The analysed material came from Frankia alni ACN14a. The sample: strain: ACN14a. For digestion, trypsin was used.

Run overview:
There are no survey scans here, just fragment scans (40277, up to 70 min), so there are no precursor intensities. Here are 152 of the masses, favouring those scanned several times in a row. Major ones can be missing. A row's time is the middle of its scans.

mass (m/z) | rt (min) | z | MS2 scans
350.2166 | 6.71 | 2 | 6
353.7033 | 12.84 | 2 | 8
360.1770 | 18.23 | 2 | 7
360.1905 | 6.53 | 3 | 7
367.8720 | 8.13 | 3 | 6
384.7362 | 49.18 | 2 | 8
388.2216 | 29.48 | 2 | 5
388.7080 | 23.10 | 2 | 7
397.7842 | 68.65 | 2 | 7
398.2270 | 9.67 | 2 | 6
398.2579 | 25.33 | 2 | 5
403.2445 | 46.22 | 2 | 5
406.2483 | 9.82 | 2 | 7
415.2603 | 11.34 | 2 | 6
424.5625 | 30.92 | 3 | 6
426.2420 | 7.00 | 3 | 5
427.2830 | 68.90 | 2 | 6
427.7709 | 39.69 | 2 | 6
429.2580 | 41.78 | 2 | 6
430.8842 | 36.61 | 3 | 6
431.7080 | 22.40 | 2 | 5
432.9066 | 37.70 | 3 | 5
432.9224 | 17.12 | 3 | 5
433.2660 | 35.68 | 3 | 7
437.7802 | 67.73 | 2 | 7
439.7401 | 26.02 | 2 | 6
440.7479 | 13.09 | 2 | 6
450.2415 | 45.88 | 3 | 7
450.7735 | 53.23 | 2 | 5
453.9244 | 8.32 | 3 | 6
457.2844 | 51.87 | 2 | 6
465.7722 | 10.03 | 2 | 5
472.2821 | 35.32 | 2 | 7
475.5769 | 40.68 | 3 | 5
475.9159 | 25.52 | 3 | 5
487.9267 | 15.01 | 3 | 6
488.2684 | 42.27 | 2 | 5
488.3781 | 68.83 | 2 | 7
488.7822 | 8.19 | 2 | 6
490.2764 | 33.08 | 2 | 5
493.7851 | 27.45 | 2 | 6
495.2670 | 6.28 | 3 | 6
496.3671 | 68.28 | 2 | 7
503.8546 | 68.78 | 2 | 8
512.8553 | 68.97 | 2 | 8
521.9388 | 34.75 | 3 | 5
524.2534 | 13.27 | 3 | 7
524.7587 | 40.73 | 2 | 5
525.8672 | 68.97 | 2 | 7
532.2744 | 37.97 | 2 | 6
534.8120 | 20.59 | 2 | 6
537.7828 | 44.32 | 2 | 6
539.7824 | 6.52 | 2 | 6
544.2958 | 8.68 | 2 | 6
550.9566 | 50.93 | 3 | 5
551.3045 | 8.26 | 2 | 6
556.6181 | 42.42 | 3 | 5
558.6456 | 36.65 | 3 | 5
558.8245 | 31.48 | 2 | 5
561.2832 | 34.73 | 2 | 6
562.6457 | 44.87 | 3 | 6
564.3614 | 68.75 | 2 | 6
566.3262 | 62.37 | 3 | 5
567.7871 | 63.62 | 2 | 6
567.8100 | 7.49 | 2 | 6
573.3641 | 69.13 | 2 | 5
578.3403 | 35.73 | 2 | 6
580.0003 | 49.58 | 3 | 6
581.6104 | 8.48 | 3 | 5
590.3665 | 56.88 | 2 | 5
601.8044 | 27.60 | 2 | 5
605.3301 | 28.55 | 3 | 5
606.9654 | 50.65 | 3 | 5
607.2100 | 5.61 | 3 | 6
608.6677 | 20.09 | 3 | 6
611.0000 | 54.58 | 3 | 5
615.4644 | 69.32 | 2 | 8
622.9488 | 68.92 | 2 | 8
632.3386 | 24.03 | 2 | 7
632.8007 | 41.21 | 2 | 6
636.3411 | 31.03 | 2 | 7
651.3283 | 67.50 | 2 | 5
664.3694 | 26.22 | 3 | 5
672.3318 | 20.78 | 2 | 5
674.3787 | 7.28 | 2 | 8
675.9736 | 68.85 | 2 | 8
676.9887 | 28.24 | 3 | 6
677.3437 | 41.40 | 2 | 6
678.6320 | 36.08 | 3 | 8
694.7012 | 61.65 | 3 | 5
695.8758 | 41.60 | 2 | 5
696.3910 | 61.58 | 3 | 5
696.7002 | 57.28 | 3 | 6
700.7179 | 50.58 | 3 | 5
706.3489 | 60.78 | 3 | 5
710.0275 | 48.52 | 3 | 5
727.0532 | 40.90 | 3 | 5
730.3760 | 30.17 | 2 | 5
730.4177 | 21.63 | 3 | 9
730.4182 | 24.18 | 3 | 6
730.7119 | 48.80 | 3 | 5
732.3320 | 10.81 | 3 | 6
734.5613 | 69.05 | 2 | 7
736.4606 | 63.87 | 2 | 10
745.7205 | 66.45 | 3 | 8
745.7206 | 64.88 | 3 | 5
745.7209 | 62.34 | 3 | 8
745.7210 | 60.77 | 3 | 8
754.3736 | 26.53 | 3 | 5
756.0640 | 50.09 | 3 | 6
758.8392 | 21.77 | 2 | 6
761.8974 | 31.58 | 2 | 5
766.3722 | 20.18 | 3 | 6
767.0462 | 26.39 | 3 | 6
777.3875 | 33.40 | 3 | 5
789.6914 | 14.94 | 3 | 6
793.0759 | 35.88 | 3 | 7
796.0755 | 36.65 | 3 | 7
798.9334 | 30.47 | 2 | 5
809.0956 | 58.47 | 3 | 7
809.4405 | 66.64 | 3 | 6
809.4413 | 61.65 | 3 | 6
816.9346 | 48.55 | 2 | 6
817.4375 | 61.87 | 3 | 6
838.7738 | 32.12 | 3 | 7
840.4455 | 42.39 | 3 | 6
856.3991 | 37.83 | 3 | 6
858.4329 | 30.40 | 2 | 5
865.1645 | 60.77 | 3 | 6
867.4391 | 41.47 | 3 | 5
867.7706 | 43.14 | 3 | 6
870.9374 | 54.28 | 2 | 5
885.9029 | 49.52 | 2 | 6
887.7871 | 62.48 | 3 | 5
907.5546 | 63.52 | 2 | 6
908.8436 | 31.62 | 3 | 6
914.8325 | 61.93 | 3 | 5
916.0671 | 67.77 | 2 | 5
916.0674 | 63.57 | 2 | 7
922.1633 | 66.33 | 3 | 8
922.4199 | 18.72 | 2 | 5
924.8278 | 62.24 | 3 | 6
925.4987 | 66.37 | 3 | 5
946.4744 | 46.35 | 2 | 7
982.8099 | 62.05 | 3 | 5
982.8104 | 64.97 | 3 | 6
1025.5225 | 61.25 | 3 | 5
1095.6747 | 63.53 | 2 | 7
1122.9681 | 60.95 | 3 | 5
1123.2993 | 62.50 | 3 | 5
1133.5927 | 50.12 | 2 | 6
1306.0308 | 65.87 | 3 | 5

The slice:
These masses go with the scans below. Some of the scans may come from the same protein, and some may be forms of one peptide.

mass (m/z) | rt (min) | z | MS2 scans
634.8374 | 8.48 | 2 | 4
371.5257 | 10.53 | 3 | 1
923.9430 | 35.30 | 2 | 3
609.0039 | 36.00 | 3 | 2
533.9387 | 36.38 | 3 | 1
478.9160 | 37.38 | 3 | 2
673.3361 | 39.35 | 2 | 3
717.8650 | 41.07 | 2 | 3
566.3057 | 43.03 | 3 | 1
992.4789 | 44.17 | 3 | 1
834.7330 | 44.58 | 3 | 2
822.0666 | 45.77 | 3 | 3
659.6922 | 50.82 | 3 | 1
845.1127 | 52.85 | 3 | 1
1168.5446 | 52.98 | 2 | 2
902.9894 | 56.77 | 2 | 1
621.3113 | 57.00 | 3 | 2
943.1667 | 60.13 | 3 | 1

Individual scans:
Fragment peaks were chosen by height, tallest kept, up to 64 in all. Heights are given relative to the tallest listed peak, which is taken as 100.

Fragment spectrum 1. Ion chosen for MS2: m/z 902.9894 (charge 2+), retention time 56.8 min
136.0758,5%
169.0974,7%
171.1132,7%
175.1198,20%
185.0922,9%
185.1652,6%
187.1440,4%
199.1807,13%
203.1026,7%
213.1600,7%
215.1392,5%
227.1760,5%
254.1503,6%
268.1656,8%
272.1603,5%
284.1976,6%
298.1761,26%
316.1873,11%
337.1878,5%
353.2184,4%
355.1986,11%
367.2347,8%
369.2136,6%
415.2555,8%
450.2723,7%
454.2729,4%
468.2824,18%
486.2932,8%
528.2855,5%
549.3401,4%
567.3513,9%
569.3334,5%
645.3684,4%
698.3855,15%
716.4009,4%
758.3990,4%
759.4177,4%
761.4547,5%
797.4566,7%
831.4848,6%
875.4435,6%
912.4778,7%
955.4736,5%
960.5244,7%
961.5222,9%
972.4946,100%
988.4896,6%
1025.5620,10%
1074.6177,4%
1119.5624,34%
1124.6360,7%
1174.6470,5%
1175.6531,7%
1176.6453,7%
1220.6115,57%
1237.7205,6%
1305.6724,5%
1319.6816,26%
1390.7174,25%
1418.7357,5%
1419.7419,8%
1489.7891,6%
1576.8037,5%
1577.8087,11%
Proposed sequence: TTIVAVTFPGGVIMAGDR
ID confidence: very high
Protein: Proteasome subunit beta (prcB, Q0RLT7)
Labelled peaks: y1 175.1198 | y9 875.4435 | y10 972.4946 | y11 1119.5624 | y12 1220.6115 | y13 1319.6816 | y14 1390.7174 | y15 1489.7891 | b2 203.1026 | b3 316.1873 | b4 415.2555 | b5 486.2932 | y10-NH3 955.4736 | b2-H2O 185.0922 | b3-H2O 298.1761 | b5-H2O 468.2824 | b6-H2O 567.3513 | int. VA 171.1132 | int. IV-CO 185.1652 | int. TI-CO 187.1440 | int. IV 213.1600 | int. TI 215.1392 | int. AVT-H2O 254.1503 | int. AVT 272.1603 | int. IVA 284.1976

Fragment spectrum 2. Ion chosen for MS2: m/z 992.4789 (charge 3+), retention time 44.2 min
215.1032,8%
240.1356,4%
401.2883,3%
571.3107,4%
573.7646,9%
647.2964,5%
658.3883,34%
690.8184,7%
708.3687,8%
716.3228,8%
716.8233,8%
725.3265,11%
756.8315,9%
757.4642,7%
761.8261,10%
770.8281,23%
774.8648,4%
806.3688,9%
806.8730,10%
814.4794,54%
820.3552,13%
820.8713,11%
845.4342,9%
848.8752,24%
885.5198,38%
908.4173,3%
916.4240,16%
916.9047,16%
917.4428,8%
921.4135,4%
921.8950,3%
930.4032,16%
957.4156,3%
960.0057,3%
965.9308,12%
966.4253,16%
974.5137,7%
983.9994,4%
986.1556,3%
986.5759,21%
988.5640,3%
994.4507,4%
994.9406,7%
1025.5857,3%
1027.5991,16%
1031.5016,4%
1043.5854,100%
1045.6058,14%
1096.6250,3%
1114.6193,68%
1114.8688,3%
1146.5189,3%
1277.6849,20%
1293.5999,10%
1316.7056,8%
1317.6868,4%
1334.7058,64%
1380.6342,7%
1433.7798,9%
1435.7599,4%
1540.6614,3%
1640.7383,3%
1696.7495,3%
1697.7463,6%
Proposed sequence: DVEKVHHADDFSC(cam)VGYAGTAGVGAELIR selected as M+2
ID confidence: very high
Protein: Proteasome subunit beta (prcB, Q0RLT7)
Labelled peaks: y3 401.2883 | y6 658.3883 | y7 757.4642 | y8 814.4794 | y9 885.5198 | y10 986.5759 | y11 1043.5854 | y12 1114.6193 | y13 1277.6849 | y14 1334.7058 | y15 1433.7798 | b2 215.1032 | b5 571.3107 | b6 708.3687 | b7 845.4342 | b9 1031.5016 | b10 1146.5189 | b10++ 573.7646 | b11 1293.5999 | b11++ 647.2964 | b12 1380.6342 | b12++ 690.8184 | b13 1540.6614 | b13++ 770.8281 | b14++ 820.3552 | b15 1696.7495 | b15++ 848.8752 | b16++ 930.4032 | b17++ 965.9308 | b18++ 994.4507 | y11-H2O 1025.5857 | y12-H2O 1096.6250 | y14-H2O 1316.7056 | y14-NH3 1317.6868 | b13-H2O++ 761.8261 | b16-H2O++ 921.4135 | b16-NH3++ 921.8950 | b17-NH3++ 957.4156 | b17++ iso1 966.4253 | b15 iso1 1697.7463

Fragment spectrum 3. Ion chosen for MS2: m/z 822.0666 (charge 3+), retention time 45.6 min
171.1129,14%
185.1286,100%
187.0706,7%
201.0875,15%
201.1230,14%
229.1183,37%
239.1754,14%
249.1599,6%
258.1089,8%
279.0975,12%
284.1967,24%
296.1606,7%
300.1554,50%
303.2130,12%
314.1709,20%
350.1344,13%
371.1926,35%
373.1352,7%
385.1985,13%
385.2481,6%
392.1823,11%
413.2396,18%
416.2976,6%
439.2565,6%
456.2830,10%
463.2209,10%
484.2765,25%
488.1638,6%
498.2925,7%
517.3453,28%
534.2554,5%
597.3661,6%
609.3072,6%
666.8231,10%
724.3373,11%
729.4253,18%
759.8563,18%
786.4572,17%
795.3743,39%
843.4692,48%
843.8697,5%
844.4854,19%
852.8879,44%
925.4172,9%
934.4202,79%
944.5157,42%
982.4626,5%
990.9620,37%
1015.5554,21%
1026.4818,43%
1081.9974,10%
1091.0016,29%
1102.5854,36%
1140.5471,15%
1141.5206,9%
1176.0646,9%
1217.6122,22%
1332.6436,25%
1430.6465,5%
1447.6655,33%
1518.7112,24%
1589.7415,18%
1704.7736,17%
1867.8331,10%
Proposed sequence: IAVEALYDAADDDSATGGPDTIRK
ID confidence: very high
Protein: Proteasome subunit beta (prcB, Q0RLT7)
Labelled peaks: y2 303.2130 | y3 416.2976 | y4 517.3453 | y6 729.4253 | y8 843.4692 | y9 944.5157 | y10 1015.5554 | y11 1102.5854 | y12 1217.6122 | y12++ 609.3072 | y13 1332.6436 | y13++ 666.8231 | y14 1447.6655 | y14++ 724.3373 | y15 1518.7112 | y15++ 759.8563 | y16 1589.7415 | y16++ 795.3743 | y17 1704.7736 | y17++ 852.8879 | y18 1867.8331 | y18++ 934.4202 | y19++ 990.9620 | y20++ 1026.4818 | y21++ 1091.0016 | y23++ 1176.0646 | b2 185.1286 | b3 284.1967 | b4 413.2396 | b5 484.2765 | b6 597.3661 | y14-NH3 1430.6465 | y18-H2O++ 925.4172 | y21-H2O++ 1081.9974 | a4 385.2481 | a5 456.2830 | int. AV 171.1129 | int. DA 187.0706 | int. EA 201.0875 | int. VE-CO 201.1230 | int. VE 229.1183 | int. DAA 258.1089 | int. YD 279.0975 | int. EAL-H2O 296.1606 | int. AVE 300.1554 | int. EAL 314.1709 | int. YDA 350.1344 | int. AVEA 371.1926 | int. DAAD 373.1352 | int. LYD 392.1823 | int. ALYD 463.2209

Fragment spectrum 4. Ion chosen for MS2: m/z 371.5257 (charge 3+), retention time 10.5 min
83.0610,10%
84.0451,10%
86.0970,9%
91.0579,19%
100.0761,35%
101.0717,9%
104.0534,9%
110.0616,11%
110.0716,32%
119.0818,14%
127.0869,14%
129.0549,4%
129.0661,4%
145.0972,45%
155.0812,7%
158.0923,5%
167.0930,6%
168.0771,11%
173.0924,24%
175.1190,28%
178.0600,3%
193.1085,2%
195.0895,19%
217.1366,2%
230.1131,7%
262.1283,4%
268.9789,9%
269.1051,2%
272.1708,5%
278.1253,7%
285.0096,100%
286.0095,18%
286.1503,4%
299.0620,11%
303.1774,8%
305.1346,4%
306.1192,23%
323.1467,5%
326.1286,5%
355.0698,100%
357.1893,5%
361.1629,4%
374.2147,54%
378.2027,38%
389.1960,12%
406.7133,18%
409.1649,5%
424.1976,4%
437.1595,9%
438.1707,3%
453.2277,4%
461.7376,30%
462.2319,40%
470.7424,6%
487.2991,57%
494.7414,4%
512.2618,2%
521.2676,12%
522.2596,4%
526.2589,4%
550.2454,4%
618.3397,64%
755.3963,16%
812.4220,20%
Proposed sequence: ATQGHMIAQR
ID confidence: very high
Protein: Proteasome subunit beta (prcB, Q0RLT7)
Labelled peaks: y1 175.1190 | y2 303.1774 | y3 374.2147 | y4 487.2991 | y5 618.3397 | y6 755.3963 | y6++ 378.2027 | y7 812.4220 | y7++ 406.7133 | y8++ 470.7424 | y9++ 521.2676 | b2 173.0924 | y1-NH3 158.0923 | y2-NH3 286.1503 | y3-NH3 357.1893 | y8-NH3++ 462.2319 | y9-H2O++ 512.2618 | b2-H2O 155.0812 | a2 145.0972 | int. GH-CO 167.0930 | int. GH 195.0895 | int. TQ 230.1131 | int. HM 269.1051 | int. QGH 323.1467 | int. GHM 326.1286 | int. HMIA 453.2277 | immonium Q-NH3 84.0451 | immonium L/I 86.0970 | immonium Q 101.0717 | immonium M 104.0534 | immonium H 110.0716

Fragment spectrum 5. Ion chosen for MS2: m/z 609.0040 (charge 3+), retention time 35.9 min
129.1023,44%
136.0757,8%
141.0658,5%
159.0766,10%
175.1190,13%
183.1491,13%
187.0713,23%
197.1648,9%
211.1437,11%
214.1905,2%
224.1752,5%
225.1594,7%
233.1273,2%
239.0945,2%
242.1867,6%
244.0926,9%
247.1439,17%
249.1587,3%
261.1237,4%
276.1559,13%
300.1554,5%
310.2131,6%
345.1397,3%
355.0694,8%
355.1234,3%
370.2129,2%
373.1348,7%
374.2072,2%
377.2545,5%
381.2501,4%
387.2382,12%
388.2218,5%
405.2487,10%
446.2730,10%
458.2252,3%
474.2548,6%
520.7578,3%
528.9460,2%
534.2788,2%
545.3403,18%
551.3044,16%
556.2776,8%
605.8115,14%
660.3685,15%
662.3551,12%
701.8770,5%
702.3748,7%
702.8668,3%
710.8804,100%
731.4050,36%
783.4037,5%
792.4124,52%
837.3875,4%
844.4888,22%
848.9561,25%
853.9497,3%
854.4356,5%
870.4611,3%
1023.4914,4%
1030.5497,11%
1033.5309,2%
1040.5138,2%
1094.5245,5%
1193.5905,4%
Proposed sequence: KLYPIVASVTSDGYRR
ID confidence: very high
Protein: Proteasome subunit beta (prcB, Q0RLT7)
Labelled peaks: y1 175.1190 | y4 551.3044 | y4++ 276.1559 | y9 1040.5138 | y9++ 520.7578 | y10++ 556.2776 | y11++ 605.8115 | y12++ 662.3551 | y13++ 710.8804 | y13+++ 474.2548 | y14++ 792.4124 | y15++ 848.9561 | b2 242.1867 | b3 405.2487 | y4-NH3 534.2788 | y7-NH3 837.3875 | y9-NH3 1023.4914 | y10-NH3 1094.5245 | y11-NH3 1193.5905 | y13-H2O++ 701.8770 | y14-H2O++ 783.4037 | b2-H2O 224.1752 | b2-NH3 225.1594 | b3-H2O 387.2382 | b3-NH3 388.2218 | a2 214.1905 | a3 377.2545 | int. AS-H2O 141.0658 | int. AS 159.0766 | int. PI-CO 183.1491 | int. PI 211.1437 | int. YP-CO 233.1273 | int. YP 261.1237 | int. PIV 310.2131 | int. LYP 374.2072 | int. PIVA 381.2501 | immonium Y 136.0757 | y13-H2O++ iso1 702.3748

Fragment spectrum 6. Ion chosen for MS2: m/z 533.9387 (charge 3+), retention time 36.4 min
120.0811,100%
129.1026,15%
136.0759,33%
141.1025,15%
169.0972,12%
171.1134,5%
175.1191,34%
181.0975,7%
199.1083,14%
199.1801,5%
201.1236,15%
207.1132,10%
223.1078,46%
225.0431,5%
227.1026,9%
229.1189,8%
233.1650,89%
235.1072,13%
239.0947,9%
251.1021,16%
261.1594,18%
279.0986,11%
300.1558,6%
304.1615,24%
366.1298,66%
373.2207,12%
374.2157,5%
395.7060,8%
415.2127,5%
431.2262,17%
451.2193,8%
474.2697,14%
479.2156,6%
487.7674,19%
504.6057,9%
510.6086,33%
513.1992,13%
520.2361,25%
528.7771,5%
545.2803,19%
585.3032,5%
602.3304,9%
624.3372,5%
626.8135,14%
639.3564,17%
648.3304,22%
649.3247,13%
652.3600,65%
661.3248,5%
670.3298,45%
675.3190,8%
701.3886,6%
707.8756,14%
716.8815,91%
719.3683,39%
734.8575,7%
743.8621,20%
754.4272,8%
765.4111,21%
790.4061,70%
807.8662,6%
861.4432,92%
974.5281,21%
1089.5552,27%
Proposed sequence: IFSYDIAAAKSEER
ID confidence: very high
Protein: Proteasome subunit beta (prcB, Q0RLT7)
Labelled peaks: y1 175.1191 | y2 304.1615 | y4 520.2361 | y5 648.3304 | y6 719.3683 | y7 790.4061 | y7++ 395.7060 | y8 861.4432 | y8++ 431.2262 | y9 974.5281 | y9++ 487.7674 | y10 1089.5552 | y10++ 545.2803 | y11++ 626.8135 | y12++ 670.3298 | y13++ 743.8621 | b2 261.1594 | y12-H2O++ 661.3248 | y13-H2O++ 734.8575 | a2 233.1650 | int. DI-CO 201.1236 | int. FS-CO 207.1132 | int. SY-CO 223.1078 | int. DI 229.1189 | int. FS 235.1072 | int. SY 251.1021 | int. YD 279.0986 | int. DIA 300.1558 | int. SYD 366.1298 | int. SYDI 479.2156 | int. FSYD 513.1992 | immonium F 120.0811 | immonium Y 136.0759

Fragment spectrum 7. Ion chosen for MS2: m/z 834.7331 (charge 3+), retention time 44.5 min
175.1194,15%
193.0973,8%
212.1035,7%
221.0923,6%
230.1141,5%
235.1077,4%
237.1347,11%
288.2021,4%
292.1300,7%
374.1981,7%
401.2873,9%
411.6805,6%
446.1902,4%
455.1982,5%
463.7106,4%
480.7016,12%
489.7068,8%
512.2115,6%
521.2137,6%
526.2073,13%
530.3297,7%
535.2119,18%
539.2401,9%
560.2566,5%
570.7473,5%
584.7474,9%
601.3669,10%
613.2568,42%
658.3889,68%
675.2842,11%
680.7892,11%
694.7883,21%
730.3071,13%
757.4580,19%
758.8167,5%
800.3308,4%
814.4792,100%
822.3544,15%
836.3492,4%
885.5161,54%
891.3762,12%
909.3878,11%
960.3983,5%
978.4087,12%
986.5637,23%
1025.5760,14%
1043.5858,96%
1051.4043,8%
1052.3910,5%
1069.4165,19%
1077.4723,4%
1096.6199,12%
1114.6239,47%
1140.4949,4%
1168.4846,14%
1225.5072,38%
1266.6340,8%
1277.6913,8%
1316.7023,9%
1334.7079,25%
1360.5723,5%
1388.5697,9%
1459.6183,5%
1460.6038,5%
Proposed sequence: VHHADDFSC(cam)VGYAGTAGVGAELIR
ID confidence: very high
Protein: Proteasome subunit beta (prcB, Q0RLT7)
Labelled peaks: y1 175.1194 | y2 288.2021 | y3 401.2873 | y4 530.3297 | y5 601.3669 | y6 658.3889 | y7 757.4580 | y8 814.4792 | y9 885.5161 | y10 986.5637 | y11 1043.5858 | y12 1114.6239 | y13 1277.6913 | y14 1334.7079 | b2 237.1347 | b3 374.1981 | b5 560.2566 | b6 675.2842 | b7 822.3544 | b7++ 411.6805 | b8 909.3878 | b8++ 455.1982 | b9 1069.4165 | b9++ 535.2119 | b10 1168.4846 | b10++ 584.7474 | b11 1225.5072 | b11++ 613.2568 | b12 1388.5697 | b12++ 694.7883 | b13 1459.6183 | b13++ 730.3071 | b14++ 758.8167 | y11-H2O 1025.5760 | y12-H2O 1096.6199 | y14-H2O 1316.7023 | b8-H2O 891.3762 | b8-H2O++ 446.1902 | b9-H2O 1051.4043 | b9-H2O++ 526.2073 | b15-H2O++ 800.3308 | a10 1140.4949 | a12 1360.5723 | int. GY-CO 193.0973 | int. AGT-H2O 212.1035 | int. GY 221.0923 | int. AGT 230.1141 | int. FS 235.1077 | int. GYA 292.1300

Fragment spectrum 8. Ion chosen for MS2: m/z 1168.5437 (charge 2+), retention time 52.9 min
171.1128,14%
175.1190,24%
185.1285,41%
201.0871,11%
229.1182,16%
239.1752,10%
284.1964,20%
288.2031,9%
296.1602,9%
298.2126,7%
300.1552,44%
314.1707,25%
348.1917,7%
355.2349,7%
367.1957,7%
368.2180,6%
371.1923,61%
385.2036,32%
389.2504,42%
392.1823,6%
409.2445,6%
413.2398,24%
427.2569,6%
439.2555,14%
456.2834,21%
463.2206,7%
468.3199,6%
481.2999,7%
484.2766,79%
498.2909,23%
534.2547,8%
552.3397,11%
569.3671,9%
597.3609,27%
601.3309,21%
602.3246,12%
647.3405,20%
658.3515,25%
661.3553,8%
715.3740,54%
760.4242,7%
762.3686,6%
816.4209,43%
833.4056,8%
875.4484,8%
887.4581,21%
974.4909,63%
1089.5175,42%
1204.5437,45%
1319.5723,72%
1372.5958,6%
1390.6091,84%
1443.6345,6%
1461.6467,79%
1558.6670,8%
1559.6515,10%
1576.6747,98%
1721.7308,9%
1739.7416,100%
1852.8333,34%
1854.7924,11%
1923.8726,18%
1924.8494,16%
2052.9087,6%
Compared with scan 3, the neutral mass is about 128.11 Da lighter. Shared peaks include that scan's b2, b3, b4, b5 and b6. Shifted by that mass: scan 3's y4 to 389.2504 (y3 here), y6 to 601.3309 (y5 here), y8 to 715.3740 (y7 here), y9 to 816.4209 (y8 here), y10 to 887.4581 (y9 here).
Proposed sequence: IAVEALYDAADDDSATGGPDTIR
ID confidence: very high
Protein: Proteasome subunit beta (prcB, Q0RLT7)
Labelled peaks: y1 175.1190 | y2 288.2031 | y3 389.2504 | y5 601.3309 | y6 658.3515 | y7 715.3740 | y8 816.4209 | y9 887.4581 | y10 974.4909 | y11 1089.5175 | y12 1204.5437 | y13 1319.5723 | y14 1390.6091 | y15 1461.6467 | y16 1576.6747 | y17 1739.7416 | y18 1852.8333 | y19 1923.8726 | y20 2052.9087 | b2 185.1285 | b3 284.1964 | b4 413.2398 | b5 484.2766 | b6 597.3609 | b7 760.4242 | b8 875.4484 | y14-H2O 1372.5958 | y15-H2O 1443.6345 | y16-H2O 1558.6670 | y16-NH3 1559.6515 | y17-H2O 1721.7308 | a5 456.2834 | a6 569.3671 | int. AV 171.1128 | int. EA 201.0871 | int. VE 229.1182 | int. EAL-H2O 296.1602 | int. AVE 300.1552 | int. EAL 314.1707 | int. ALY 348.1917 | int. AVEA 371.1923 | int. LYD 392.1823 | int. ALYD 463.2206

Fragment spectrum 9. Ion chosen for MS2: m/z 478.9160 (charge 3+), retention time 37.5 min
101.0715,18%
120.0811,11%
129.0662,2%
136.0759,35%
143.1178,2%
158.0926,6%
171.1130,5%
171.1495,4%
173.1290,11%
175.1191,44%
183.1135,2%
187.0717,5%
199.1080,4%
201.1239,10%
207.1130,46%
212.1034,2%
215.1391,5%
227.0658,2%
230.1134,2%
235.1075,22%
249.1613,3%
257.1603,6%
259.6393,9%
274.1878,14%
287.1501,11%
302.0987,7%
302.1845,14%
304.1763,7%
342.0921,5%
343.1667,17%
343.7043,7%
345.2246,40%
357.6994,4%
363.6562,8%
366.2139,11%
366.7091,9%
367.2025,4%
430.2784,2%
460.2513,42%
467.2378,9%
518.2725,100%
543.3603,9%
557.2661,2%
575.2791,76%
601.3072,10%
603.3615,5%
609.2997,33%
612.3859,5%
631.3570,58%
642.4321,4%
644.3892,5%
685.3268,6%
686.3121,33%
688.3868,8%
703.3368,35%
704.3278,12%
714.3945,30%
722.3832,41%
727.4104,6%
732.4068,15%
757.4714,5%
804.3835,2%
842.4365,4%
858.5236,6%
Proposed sequence: FRVDLTQDDAVR
ID confidence: very high
Protein: Proteasome subunit beta (prcB, Q0RLT7)
Labelled peaks: y1 175.1191 | y2 274.1878 | y3 345.2246 | y4 460.2513 | y5 575.2791 | y6 703.3368 | y7 804.3835 | b2 304.1763 | b4 518.2725 | b4++ 259.6393 | b5 631.3570 | b6 732.4068 | b6++ 366.7091 | y1-NH3 158.0926 | y2-NH3 257.1603 | y5-H2O 557.2661 | y6-H2O 685.3268 | y6-NH3 686.3121 | y6-H2O++ 343.1667 | b2-NH3 287.1501 | b6-H2O 714.3945 | b6-H2O++ 357.6994 | a5 603.3615 | int. AV-CO 143.1178 | int. AV 171.1130 | int. DA 187.0717 | int. TQ-H2O 212.1034 | int. LT 215.1391 | int. TQ 230.1134 | int. DDA 302.0987 | immonium Q 101.0715 | immonium F 120.0811

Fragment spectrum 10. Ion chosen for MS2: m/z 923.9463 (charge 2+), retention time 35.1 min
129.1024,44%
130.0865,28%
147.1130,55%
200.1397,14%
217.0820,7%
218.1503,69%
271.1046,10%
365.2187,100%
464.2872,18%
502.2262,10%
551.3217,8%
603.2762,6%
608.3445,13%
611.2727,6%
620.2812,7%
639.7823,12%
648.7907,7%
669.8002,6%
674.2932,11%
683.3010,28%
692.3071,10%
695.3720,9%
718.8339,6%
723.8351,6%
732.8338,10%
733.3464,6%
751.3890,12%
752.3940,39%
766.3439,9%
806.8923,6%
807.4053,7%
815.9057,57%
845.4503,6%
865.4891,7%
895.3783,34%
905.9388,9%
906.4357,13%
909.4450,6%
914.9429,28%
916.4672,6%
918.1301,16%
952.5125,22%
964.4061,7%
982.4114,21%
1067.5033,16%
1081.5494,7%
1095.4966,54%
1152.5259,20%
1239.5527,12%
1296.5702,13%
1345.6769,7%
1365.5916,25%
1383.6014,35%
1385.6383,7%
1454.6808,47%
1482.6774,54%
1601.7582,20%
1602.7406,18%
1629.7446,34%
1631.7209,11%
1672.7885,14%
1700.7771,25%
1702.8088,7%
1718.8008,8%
Proposed sequence: SEERTYESIGSGSVFAK
ID confidence: very high
Protein: Proteasome subunit beta (prcB, Q0RLT7)
Labelled peaks: y1 147.1130 | y2 218.1503 | y3 365.2187 | y4 464.2872 | y5 551.3217 | y6 608.3445 | y7 695.3720 | y8 752.3940 | y9 865.4891 | y10 952.5125 | y11 1081.5494 | y13 1345.6769 | y14++ 751.3890 | y15++ 815.9057 | b2 217.0820 | b4 502.2262 | b5 603.2762 | b6 766.3439 | b7 895.3783 | b8 982.4114 | b9 1095.4966 | b10 1152.5259 | b11 1239.5527 | b11++ 620.2812 | b12 1296.5702 | b12++ 648.7907 | b13 1383.6014 | b13++ 692.3071 | b14 1482.6774 | b15 1629.7446 | b16 1700.7771 | y1-H2O 129.1024 | y1-NH3 130.0865 | y2-H2O 200.1397 | y15-NH3++ 807.4053 | b8-H2O 964.4061 | b11-H2O++ 611.2727 | b12-H2O++ 639.7823 | b13-H2O 1365.5916 | b13-H2O++ 683.3010 | b14-H2O++ 732.8338 | a9 1067.5033 | a14 1454.6808 | a16 1672.7885 | prec-H2O++ 914.9429

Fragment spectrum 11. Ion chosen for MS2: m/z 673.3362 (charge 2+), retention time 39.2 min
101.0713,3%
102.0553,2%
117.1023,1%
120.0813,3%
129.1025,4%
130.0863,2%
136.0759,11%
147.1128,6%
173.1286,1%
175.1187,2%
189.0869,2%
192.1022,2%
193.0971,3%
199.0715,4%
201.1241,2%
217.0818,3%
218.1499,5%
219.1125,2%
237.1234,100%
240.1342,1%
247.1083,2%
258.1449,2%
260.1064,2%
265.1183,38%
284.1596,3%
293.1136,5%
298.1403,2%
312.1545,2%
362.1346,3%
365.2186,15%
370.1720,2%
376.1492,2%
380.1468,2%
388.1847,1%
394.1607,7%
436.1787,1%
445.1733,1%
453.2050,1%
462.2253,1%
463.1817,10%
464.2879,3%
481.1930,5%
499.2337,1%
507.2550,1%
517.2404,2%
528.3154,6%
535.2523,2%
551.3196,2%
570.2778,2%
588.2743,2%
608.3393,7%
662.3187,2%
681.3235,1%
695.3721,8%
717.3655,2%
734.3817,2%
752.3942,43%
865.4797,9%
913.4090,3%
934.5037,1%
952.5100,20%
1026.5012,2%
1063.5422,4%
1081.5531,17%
Compared with scan 10, the neutral mass is about 501.22 Da lighter. Recurring here: scan 10's y4, y5, y6, y7, y8, y9, y10 and y11. Moved by the same mass: scan 10's b6 to 265.1183 (b2 here), b7 to 394.1607 (b3 here), b8 to 481.1930 (b4 here).
Proposed sequence: TYESIGSGSVFAK
ID confidence: very high
Protein: Proteasome subunit beta (prcB, Q0RLT7)
Labelled peaks: y1 147.1128 | y2 218.1499 | y3 365.2186 | y4 464.2879 | y5 551.3196 | y6 608.3393 | y7 695.3721 | y8 752.3942 | y9 865.4797 | y10 952.5100 | y11 1081.5531 | b2 265.1183 | b3 394.1607 | b4 481.1930 | y1-H2O 129.1025 | y1-NH3 130.0863 | y2-NH3 201.1241 | y8-H2O 734.3817 | y10-H2O 934.5037 | y11-H2O 1063.5422 | b2-H2O 247.1083 | b3-H2O 376.1492 | b4-H2O 463.1817 | a2 237.1234 | int. ES-CO 189.0869 | int. ES-H2O 199.0715 | int. ES 217.0818 | int. FA 219.1125 | int. SIG-H2O 240.1342 | int. SIG 258.1449 | int. YE 293.1136 | int. YES-H2O 362.1346 | int. YES 380.1468 | immonium E 102.0553 | immonium F 120.0813 | immonium Y 136.0759

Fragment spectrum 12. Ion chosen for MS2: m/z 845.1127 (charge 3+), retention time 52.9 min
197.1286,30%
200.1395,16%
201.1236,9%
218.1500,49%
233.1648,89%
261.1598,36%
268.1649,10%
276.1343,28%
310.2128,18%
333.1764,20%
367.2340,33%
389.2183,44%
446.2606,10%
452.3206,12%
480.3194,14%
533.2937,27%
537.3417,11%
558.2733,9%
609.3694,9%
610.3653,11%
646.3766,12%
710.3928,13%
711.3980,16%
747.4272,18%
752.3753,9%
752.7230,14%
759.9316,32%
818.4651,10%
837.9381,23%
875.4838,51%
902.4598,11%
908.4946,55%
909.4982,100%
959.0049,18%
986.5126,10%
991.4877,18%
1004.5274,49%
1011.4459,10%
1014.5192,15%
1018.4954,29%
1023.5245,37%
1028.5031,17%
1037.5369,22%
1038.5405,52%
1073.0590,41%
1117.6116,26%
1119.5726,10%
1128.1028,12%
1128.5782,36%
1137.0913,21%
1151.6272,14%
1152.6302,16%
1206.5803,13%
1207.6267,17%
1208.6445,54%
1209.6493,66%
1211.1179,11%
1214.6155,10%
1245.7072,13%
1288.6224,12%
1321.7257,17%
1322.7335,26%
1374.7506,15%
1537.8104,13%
Proposed sequence: LFQVELEHYEKIEGATLSLDAK
ID confidence: very high
Protein: Proteasome subunit beta (prcB, Q0RLT7)
Labelled peaks: y2 218.1500 | y3 333.1764 | y4 446.2606 | y5 533.2937 | y6 646.3766 | y7 747.4272 | y8 818.4651 | y9 875.4838 | y10 1004.5274 | y11 1117.6116 | y12 1245.7072 | y13 1374.7506 | y14 1537.8104 | y15++ 837.9381 | y16++ 902.4598 | y17++ 959.0049 | y18++ 1023.5245 | y19++ 1073.0590 | y20++ 1137.0913 | b2 261.1598 | b3 389.2183 | b10 1288.6224 | y2-H2O 200.1395 | y2-NH3 201.1236 | y10-H2O 986.5126 | y18-H2O++ 1014.5192 | y20-NH3++ 1128.5782 | a2 233.1648 | int. FQ 276.1343
Probable second peptide in the scan: GIPVLGIEPTPGPAAAAR/2 at m/z 843.98, with b3 268.1649 | b4 367.2340 | b5 480.3194 | b6 537.3417 | y8 710.3928 | y10 908.4946 | y11 1037.5369

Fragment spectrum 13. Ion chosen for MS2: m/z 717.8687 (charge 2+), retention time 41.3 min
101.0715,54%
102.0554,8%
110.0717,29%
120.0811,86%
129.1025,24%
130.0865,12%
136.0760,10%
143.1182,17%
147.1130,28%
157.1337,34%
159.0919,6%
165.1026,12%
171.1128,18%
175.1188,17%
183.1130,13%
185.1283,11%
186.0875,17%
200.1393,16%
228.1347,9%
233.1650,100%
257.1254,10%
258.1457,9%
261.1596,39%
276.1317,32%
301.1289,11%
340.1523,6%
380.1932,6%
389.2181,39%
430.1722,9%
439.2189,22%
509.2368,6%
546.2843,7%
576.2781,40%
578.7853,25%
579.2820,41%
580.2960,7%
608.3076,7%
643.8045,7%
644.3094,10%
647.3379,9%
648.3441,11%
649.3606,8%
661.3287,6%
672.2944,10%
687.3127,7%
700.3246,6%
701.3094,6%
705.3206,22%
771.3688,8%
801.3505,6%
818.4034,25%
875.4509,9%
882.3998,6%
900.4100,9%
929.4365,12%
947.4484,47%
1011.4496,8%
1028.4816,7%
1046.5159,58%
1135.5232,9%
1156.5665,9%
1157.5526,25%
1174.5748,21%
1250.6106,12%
Against scan 12, the neutral mass is about 1098.59 Da lighter. Recurring here: scan 12's b2 and b3. Shifted by that mass: scan 12's y12 to 147.1130 (y1 here), y14 to 439.2189 (y3 here).
Proposed sequence: LFQVELEHYEK
ID confidence: very high
Protein: Proteasome subunit beta (prcB, Q0RLT7)
Labelled peaks: y1 147.1130 | y3 439.2189 | y4 576.2781 | y5 705.3206 | y6 818.4034 | y7 947.4484 | y8 1046.5159 | y9 1174.5748 | y10++ 661.3287 | b2 261.1596 | b3 389.2181 | b9++ 580.2960 | y1-H2O 129.1025 | y1-NH3 130.0865 | y2-H2O 258.1457 | y5-H2O 687.3127 | y7-H2O 929.4365 | y9-H2O 1156.5665 | y9-NH3 1157.5526 | y9-H2O++ 578.7853 | y9-NH3++ 579.2820 | a2 233.1650 | int. QV-CO 200.1393 | int. QV 228.1347 | int. HY 301.1289 | int. LEH 380.1932 | int. EHY 430.1722 | int. ELEH 509.2368 | immonium Q 101.0715 | immonium E 102.0554 | immonium H 110.0717 | immonium F 120.0811 | immonium Y 136.0760

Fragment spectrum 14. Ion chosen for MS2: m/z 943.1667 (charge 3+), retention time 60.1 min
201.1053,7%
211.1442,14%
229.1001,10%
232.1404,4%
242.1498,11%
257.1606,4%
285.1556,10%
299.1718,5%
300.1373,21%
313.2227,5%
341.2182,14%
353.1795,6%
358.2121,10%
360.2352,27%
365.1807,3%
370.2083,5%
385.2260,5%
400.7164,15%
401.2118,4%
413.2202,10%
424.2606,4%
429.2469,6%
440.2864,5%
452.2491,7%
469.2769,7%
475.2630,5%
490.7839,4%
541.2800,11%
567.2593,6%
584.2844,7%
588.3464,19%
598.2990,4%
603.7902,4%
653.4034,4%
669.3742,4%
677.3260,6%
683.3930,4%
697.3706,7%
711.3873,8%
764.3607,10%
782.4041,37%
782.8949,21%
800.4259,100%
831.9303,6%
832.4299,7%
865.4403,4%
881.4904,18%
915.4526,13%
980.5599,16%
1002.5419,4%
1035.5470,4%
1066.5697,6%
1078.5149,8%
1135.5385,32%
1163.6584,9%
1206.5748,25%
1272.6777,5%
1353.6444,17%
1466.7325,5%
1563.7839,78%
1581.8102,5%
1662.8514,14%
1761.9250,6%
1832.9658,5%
Proposed sequence: GNLPMALQGLAVVPLFAGYDPDLDKGR
ID confidence: very high
Protein: Proteasome subunit beta (prcB, Q0RLT7)
Labelled peaks: y2 232.1404 | y3 360.2352 | y4 475.2630 | y5 588.3464 | y7 800.4259 | y7++ 400.7164 | y8 915.4526 | y9 1078.5149 | y10 1135.5385 | y11 1206.5748 | y11++ 603.7902 | y12 1353.6444 | y12++ 677.3260 | y13 1466.7325 | y14 1563.7839 | y15 1662.8514 | y15++ 831.9303 | y16 1761.9250 | y17 1832.9658 | b3 285.1556 | b6 584.2844 | b7 697.3706 | b11 1066.5697 | b4-NH3 365.1807 | b6-NH3 567.2593 | a3 257.1606 | a7 669.3742 | int. PM-CO 201.1053 | int. LP 211.1442 | int. PM 229.1001 | int. LQ 242.1498 | int. LQG 299.1718 | int. PMA 300.1373 | int. GLAV 341.2182 | int. PLF 358.2121 | int. ALQG 370.2083 | int. LPMA 413.2202 | int. PLFA 429.2469 | int. PMALQ 541.2800 | int. PMALQG 598.2990 | y15++ iso1 832.4299

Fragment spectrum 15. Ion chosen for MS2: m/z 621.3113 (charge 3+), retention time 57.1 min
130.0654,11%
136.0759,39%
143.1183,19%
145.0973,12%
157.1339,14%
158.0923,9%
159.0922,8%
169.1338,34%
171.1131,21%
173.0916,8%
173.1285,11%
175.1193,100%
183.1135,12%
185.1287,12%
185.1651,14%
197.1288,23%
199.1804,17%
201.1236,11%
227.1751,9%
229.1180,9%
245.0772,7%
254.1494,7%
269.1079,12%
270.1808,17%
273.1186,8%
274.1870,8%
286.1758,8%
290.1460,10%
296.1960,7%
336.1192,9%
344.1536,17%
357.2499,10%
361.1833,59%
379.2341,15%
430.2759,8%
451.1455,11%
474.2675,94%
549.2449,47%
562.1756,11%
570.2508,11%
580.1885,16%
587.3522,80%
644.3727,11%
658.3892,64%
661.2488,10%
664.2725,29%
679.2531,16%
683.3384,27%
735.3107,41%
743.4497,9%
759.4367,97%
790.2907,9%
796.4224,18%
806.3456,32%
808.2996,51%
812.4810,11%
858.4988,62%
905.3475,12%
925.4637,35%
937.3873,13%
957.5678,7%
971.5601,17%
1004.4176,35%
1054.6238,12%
Proposed sequence: YGDDEVEPVVTAIIADR
ID confidence: very high
Protein: Proteasome subunit beta (prcB, Q0RLT7)
Labelled peaks: y1 175.1193 | y2 290.1460 | y3 361.1833 | y4 474.2675 | y5 587.3522 | y6 658.3892 | y7 759.4367 | y8 858.4988 | y9 957.5678 | y10 1054.6238 | b3 336.1192 | b4 451.1455 | b5 580.1885 | b6 679.2531 | b7 808.2996 | b8 905.3475 | b9 1004.4176 | y1-NH3 158.0923 | y2-NH3 273.1186 | y3-NH3 344.1536 | b5-H2O 562.1756 | b6-H2O 661.2488 | b7-H2O 790.2907 | int. TA-CO 145.0973 | int. AI-CO 157.1339 | int. PV-CO 169.1338 | int. TA 173.0916 | int. VT-CO 173.1285 | int. VT-H2O 183.1135 | int. AI 185.1287 | int. PV 197.1288 | int. II-CO 199.1804 | int. VT 201.1236 | int. II 227.1751 | int. EV 229.1180 | int. DE 245.0772 | int. TAI 286.1758 | int. PVV 296.1960 | immonium Y 136.0759

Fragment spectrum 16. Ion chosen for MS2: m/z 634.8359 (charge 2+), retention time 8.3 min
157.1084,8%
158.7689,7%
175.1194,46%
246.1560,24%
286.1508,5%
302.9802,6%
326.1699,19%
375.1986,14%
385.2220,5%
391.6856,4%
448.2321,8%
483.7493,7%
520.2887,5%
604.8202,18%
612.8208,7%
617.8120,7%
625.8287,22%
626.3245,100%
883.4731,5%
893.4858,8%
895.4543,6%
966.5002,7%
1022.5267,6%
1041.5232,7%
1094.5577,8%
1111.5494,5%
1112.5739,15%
Proposed sequence: RATQGHMIAQR
ID confidence: very high
Protein: Proteasome subunit beta (prcB, Q0RLT7)
Labelled peaks: y1 175.1194 | y9 1041.5232 | y10 1112.5739 | b6++ 326.1699 | b7++ 391.6856 | b8 895.4543 | b8++ 448.2321 | b9 966.5002 | b9++ 483.7493 | b10 1094.5577 | y1-H2O 157.1084 | y2-NH3 286.1508 | prec-H2O++ 625.8287 | prec-NH3++ 626.3245

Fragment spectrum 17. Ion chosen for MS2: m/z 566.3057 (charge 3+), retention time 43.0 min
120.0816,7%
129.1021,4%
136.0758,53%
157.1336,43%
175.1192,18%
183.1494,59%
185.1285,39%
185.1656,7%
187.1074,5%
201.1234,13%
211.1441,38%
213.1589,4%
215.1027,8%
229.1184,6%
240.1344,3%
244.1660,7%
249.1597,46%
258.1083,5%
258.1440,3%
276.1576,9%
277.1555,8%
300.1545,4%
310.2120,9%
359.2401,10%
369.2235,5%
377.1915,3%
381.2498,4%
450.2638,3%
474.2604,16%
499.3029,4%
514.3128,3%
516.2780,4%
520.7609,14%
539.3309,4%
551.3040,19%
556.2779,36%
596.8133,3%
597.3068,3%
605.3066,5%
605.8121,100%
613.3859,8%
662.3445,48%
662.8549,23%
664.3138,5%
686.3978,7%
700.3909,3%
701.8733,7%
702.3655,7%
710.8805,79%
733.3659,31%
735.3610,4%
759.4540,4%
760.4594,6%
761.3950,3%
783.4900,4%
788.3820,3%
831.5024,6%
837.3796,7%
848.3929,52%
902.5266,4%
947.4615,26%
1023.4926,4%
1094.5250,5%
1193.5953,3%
Relative to scan 5, this peptide measures about 128.09 Da lighter. Recurring here: that scan's y1, y4, y4++, y9++, y10++, y11++ and y13++. Shifted by that mass: scan 5's b3 to 277.1555 (b2 here).
Proposed sequence: LYPIVASVTSDGYRR
ID confidence: very high
Protein: Proteasome subunit beta (prcB, Q0RLT7)
Labelled peaks: y1 175.1192 | y4 551.3040 | y4++ 276.1576 | y6++ 377.1915 | y9++ 520.7609 | y10++ 556.2779 | y11++ 605.8121 | y13++ 710.8805 | b2 277.1555 | y6-H2O 735.3610 | y7-NH3 837.3796 | y9-NH3 1023.4926 | y10-NH3 1094.5250 | y11-NH3 1193.5953 | y11-H2O++ 596.8133 | y11-NH3++ 597.3068 | y13-H2O++ 701.8733 | y13-NH3++ 702.3655 | a2 249.1597 | int. PI-CO 183.1494 | int. IV-CO 185.1656 | int. SV 187.1074 | int. VT 201.1234 | int. PI 211.1441 | int. IV 213.1589 | int. VAS-H2O 240.1344 | int. VAS 258.1440 | int. PIV 310.2120 | int. PIVA 381.2498 | immonium Y 136.0758
Probable second peptide in the scan: RPLFVVAESDLNDPK/3 at m/z 567.31, with y2 244.1660 | b4 514.3128 | b5 613.3859 | b7 783.4900 | y7 788.3820

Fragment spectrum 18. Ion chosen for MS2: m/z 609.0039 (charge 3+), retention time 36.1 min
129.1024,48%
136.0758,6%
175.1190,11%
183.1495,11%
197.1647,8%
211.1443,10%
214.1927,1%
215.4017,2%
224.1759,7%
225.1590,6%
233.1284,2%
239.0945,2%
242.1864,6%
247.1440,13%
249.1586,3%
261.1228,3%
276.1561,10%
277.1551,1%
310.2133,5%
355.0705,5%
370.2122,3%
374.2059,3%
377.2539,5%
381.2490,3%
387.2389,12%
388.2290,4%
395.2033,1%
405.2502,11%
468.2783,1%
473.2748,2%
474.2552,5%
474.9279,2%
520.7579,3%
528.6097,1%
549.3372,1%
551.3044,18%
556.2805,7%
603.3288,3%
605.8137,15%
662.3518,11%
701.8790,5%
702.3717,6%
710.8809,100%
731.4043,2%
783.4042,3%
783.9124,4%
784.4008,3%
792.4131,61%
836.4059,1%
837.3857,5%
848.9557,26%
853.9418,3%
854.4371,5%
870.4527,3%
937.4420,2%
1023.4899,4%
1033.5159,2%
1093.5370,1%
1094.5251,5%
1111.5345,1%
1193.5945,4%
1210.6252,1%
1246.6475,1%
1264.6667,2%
Same precursor as scan 5 and at about the same time. The peaks in common include that scan's y9++, y10++, y11++, y12++, y13++, y13+++, y14++ and y15++.
Proposed sequence: KLYPIVASVTSDGYRR
ID confidence: very high
Protein: Proteasome subunit beta (prcB, Q0RLT7)
Labelled peaks: y1 175.1190 | y4 551.3044 | y4++ 276.1561 | y9++ 520.7579 | y10++ 556.2805 | y11 1210.6252 | y11++ 605.8137 | y12++ 662.3518 | y13++ 710.8809 | y13+++ 474.2552 | y14++ 792.4131 | y14+++ 528.6097 | y15++ 848.9557 | b2 242.1864 | b3 405.2502 | y7-H2O 836.4059 | y7-NH3 837.3857 | y9-NH3 1023.4899 | y10-H2O 1093.5370 | y10-NH3 1094.5251 | y11-NH3 1193.5945 | y13-H2O++ 701.8790 | y13-NH3++ 702.3717 | y14-H2O++ 783.4042 | b2-H2O 224.1759 | b2-NH3 225.1590 | b3-H2O 387.2389 | a2 214.1927 | a3 377.2539 | prec-NH3+++ 603.3288 | int. PI-CO 183.1495 | int. PI 211.1443 | int. YP-CO 233.1284 | int. LY-CO 249.1586 | int. YP 261.1228 | int. LY 277.1551 | int. PIV 310.2133 | int. LYP 374.2059 | int. PIVA 381.2490 | int. PIVAS 468.2783 | int. YPIV 473.2748 | immonium Y 136.0758 | y14-H2O++ iso1 783.9124

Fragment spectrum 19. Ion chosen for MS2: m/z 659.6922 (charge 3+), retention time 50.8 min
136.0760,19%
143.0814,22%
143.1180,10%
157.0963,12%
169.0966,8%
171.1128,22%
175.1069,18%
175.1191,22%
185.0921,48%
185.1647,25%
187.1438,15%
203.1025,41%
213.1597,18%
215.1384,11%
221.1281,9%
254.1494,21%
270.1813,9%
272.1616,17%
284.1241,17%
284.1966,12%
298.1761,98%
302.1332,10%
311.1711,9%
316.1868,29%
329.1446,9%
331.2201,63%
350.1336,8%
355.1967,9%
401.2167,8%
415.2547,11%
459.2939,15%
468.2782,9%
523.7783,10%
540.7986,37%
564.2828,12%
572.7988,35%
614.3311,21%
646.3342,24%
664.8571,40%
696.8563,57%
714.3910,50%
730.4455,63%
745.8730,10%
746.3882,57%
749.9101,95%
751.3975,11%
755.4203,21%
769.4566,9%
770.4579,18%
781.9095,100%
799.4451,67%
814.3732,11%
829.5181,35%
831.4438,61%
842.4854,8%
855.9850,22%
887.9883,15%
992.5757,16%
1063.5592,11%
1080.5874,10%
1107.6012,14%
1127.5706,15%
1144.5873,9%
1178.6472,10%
Relative to scan 1, the neutral mass is about 172.09 Da heavier. Recurring here: that scan's b2, b3, b4 and y1. Shifted by that mass: that scan's y10 to 1144.5873 (y11 here).
Proposed sequence: TTIVAVTFPGGVIM(ox)AGDRR
ID confidence: high
Close rivals: TTIVAVTFP(ox)GGVIMAGDRR [very low]
The peaks do not settle the modification site.
Protein: Proteasome subunit beta (prcB, Q0RLT7)
Labelled peaks, taking the likeliest candidate: y1 175.1191 | y2 331.2201 | y11 1144.5873 | y11++ 572.7988 | y12++ 646.3342 | y13++ 696.8563 | y14++ 746.3882 | y15++ 781.9095 | y16++ 831.4438 | y17++ 887.9883 | b2 203.1025 | b3 316.1868 | b4 415.2547 | y11-CH4SO 1080.5874 | y11-NH3 1127.5706 | y11-CH4SO++ 540.7986 | y11-NH3++ 564.2828 | y12-CH4SO++ 614.3311 | y13-CH4SO++ 664.8571 | y14-CH4SO++ 714.3910 | y15-CH4SO++ 749.9101 | y16-CH4SO++ 799.4451 | y17-CH4SO++ 855.9850 | b2-H2O 185.0921 | b3-H2O 298.1761 | b5-H2O 468.2782 | a2 175.1069 | int. VA-CO 143.1180 | int. GV 157.0963 | int. VA 171.1128 | int. IV-CO 185.1647 | int. TI-CO 187.1438 | int. IV 213.1597 | int. TI 215.1384 | int. AVT-H2O 254.1494 | int. VAV 270.1813 | int. AVT 272.1616 | int. IVA 284.1966 | int. PGGV 311.1711

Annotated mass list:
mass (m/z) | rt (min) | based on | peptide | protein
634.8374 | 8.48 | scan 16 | RATQGHMIAQR | prcB
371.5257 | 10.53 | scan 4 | ATQGHMIAQR | prcB
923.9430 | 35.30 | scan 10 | SEERTYESIGSGSVFAK | prcB
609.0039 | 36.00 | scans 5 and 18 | KLYPIVASVTSDGYRR | prcB
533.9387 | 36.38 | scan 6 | IFSYDIAAAKSEER | prcB
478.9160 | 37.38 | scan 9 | FRVDLTQDDAVR | prcB
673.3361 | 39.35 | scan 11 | TYESIGSGSVFAK | prcB
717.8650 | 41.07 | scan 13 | LFQVELEHYEK | prcB
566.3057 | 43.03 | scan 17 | LYPIVASVTSDGYRR | prcB
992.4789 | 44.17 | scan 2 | DVEKVHHADDFSC(cam)VGYAGTAGVGAELIR selected as M+2 | prcB
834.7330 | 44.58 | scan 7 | VHHADDFSC(cam)VGYAGTAGVGAELIR | prcB
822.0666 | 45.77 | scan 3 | IAVEALYDAADDDSATGGPDTIRK | prcB
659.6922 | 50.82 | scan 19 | TTIVAVTFPGGVIM(ox)AGDRR (site uncertain) | prcB
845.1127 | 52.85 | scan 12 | LFQVELEHYEKIEGATLSLDAK | prcB
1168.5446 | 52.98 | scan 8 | IAVEALYDAADDDSATGGPDTIR | prcB
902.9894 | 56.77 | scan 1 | TTIVAVTFPGGVIMAGDR | prcB
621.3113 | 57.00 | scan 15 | YGDDEVEPVVTAIIADR | prcB
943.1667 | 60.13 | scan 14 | GNLPMALQGLAVVPLFAGYDPDLDKGR | prcB

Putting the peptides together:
- Scans 1, 2, 3, 4, 5, 6, 7, 8, 9, 10, 11, 12, 13, 14, 15, 16, 17, 18 and 19: 18 peptides of Proteasome subunit beta (prcB, Q0RLT7). These scans cover residues 53-131, 141-194 and 201-268 of its 274 residues.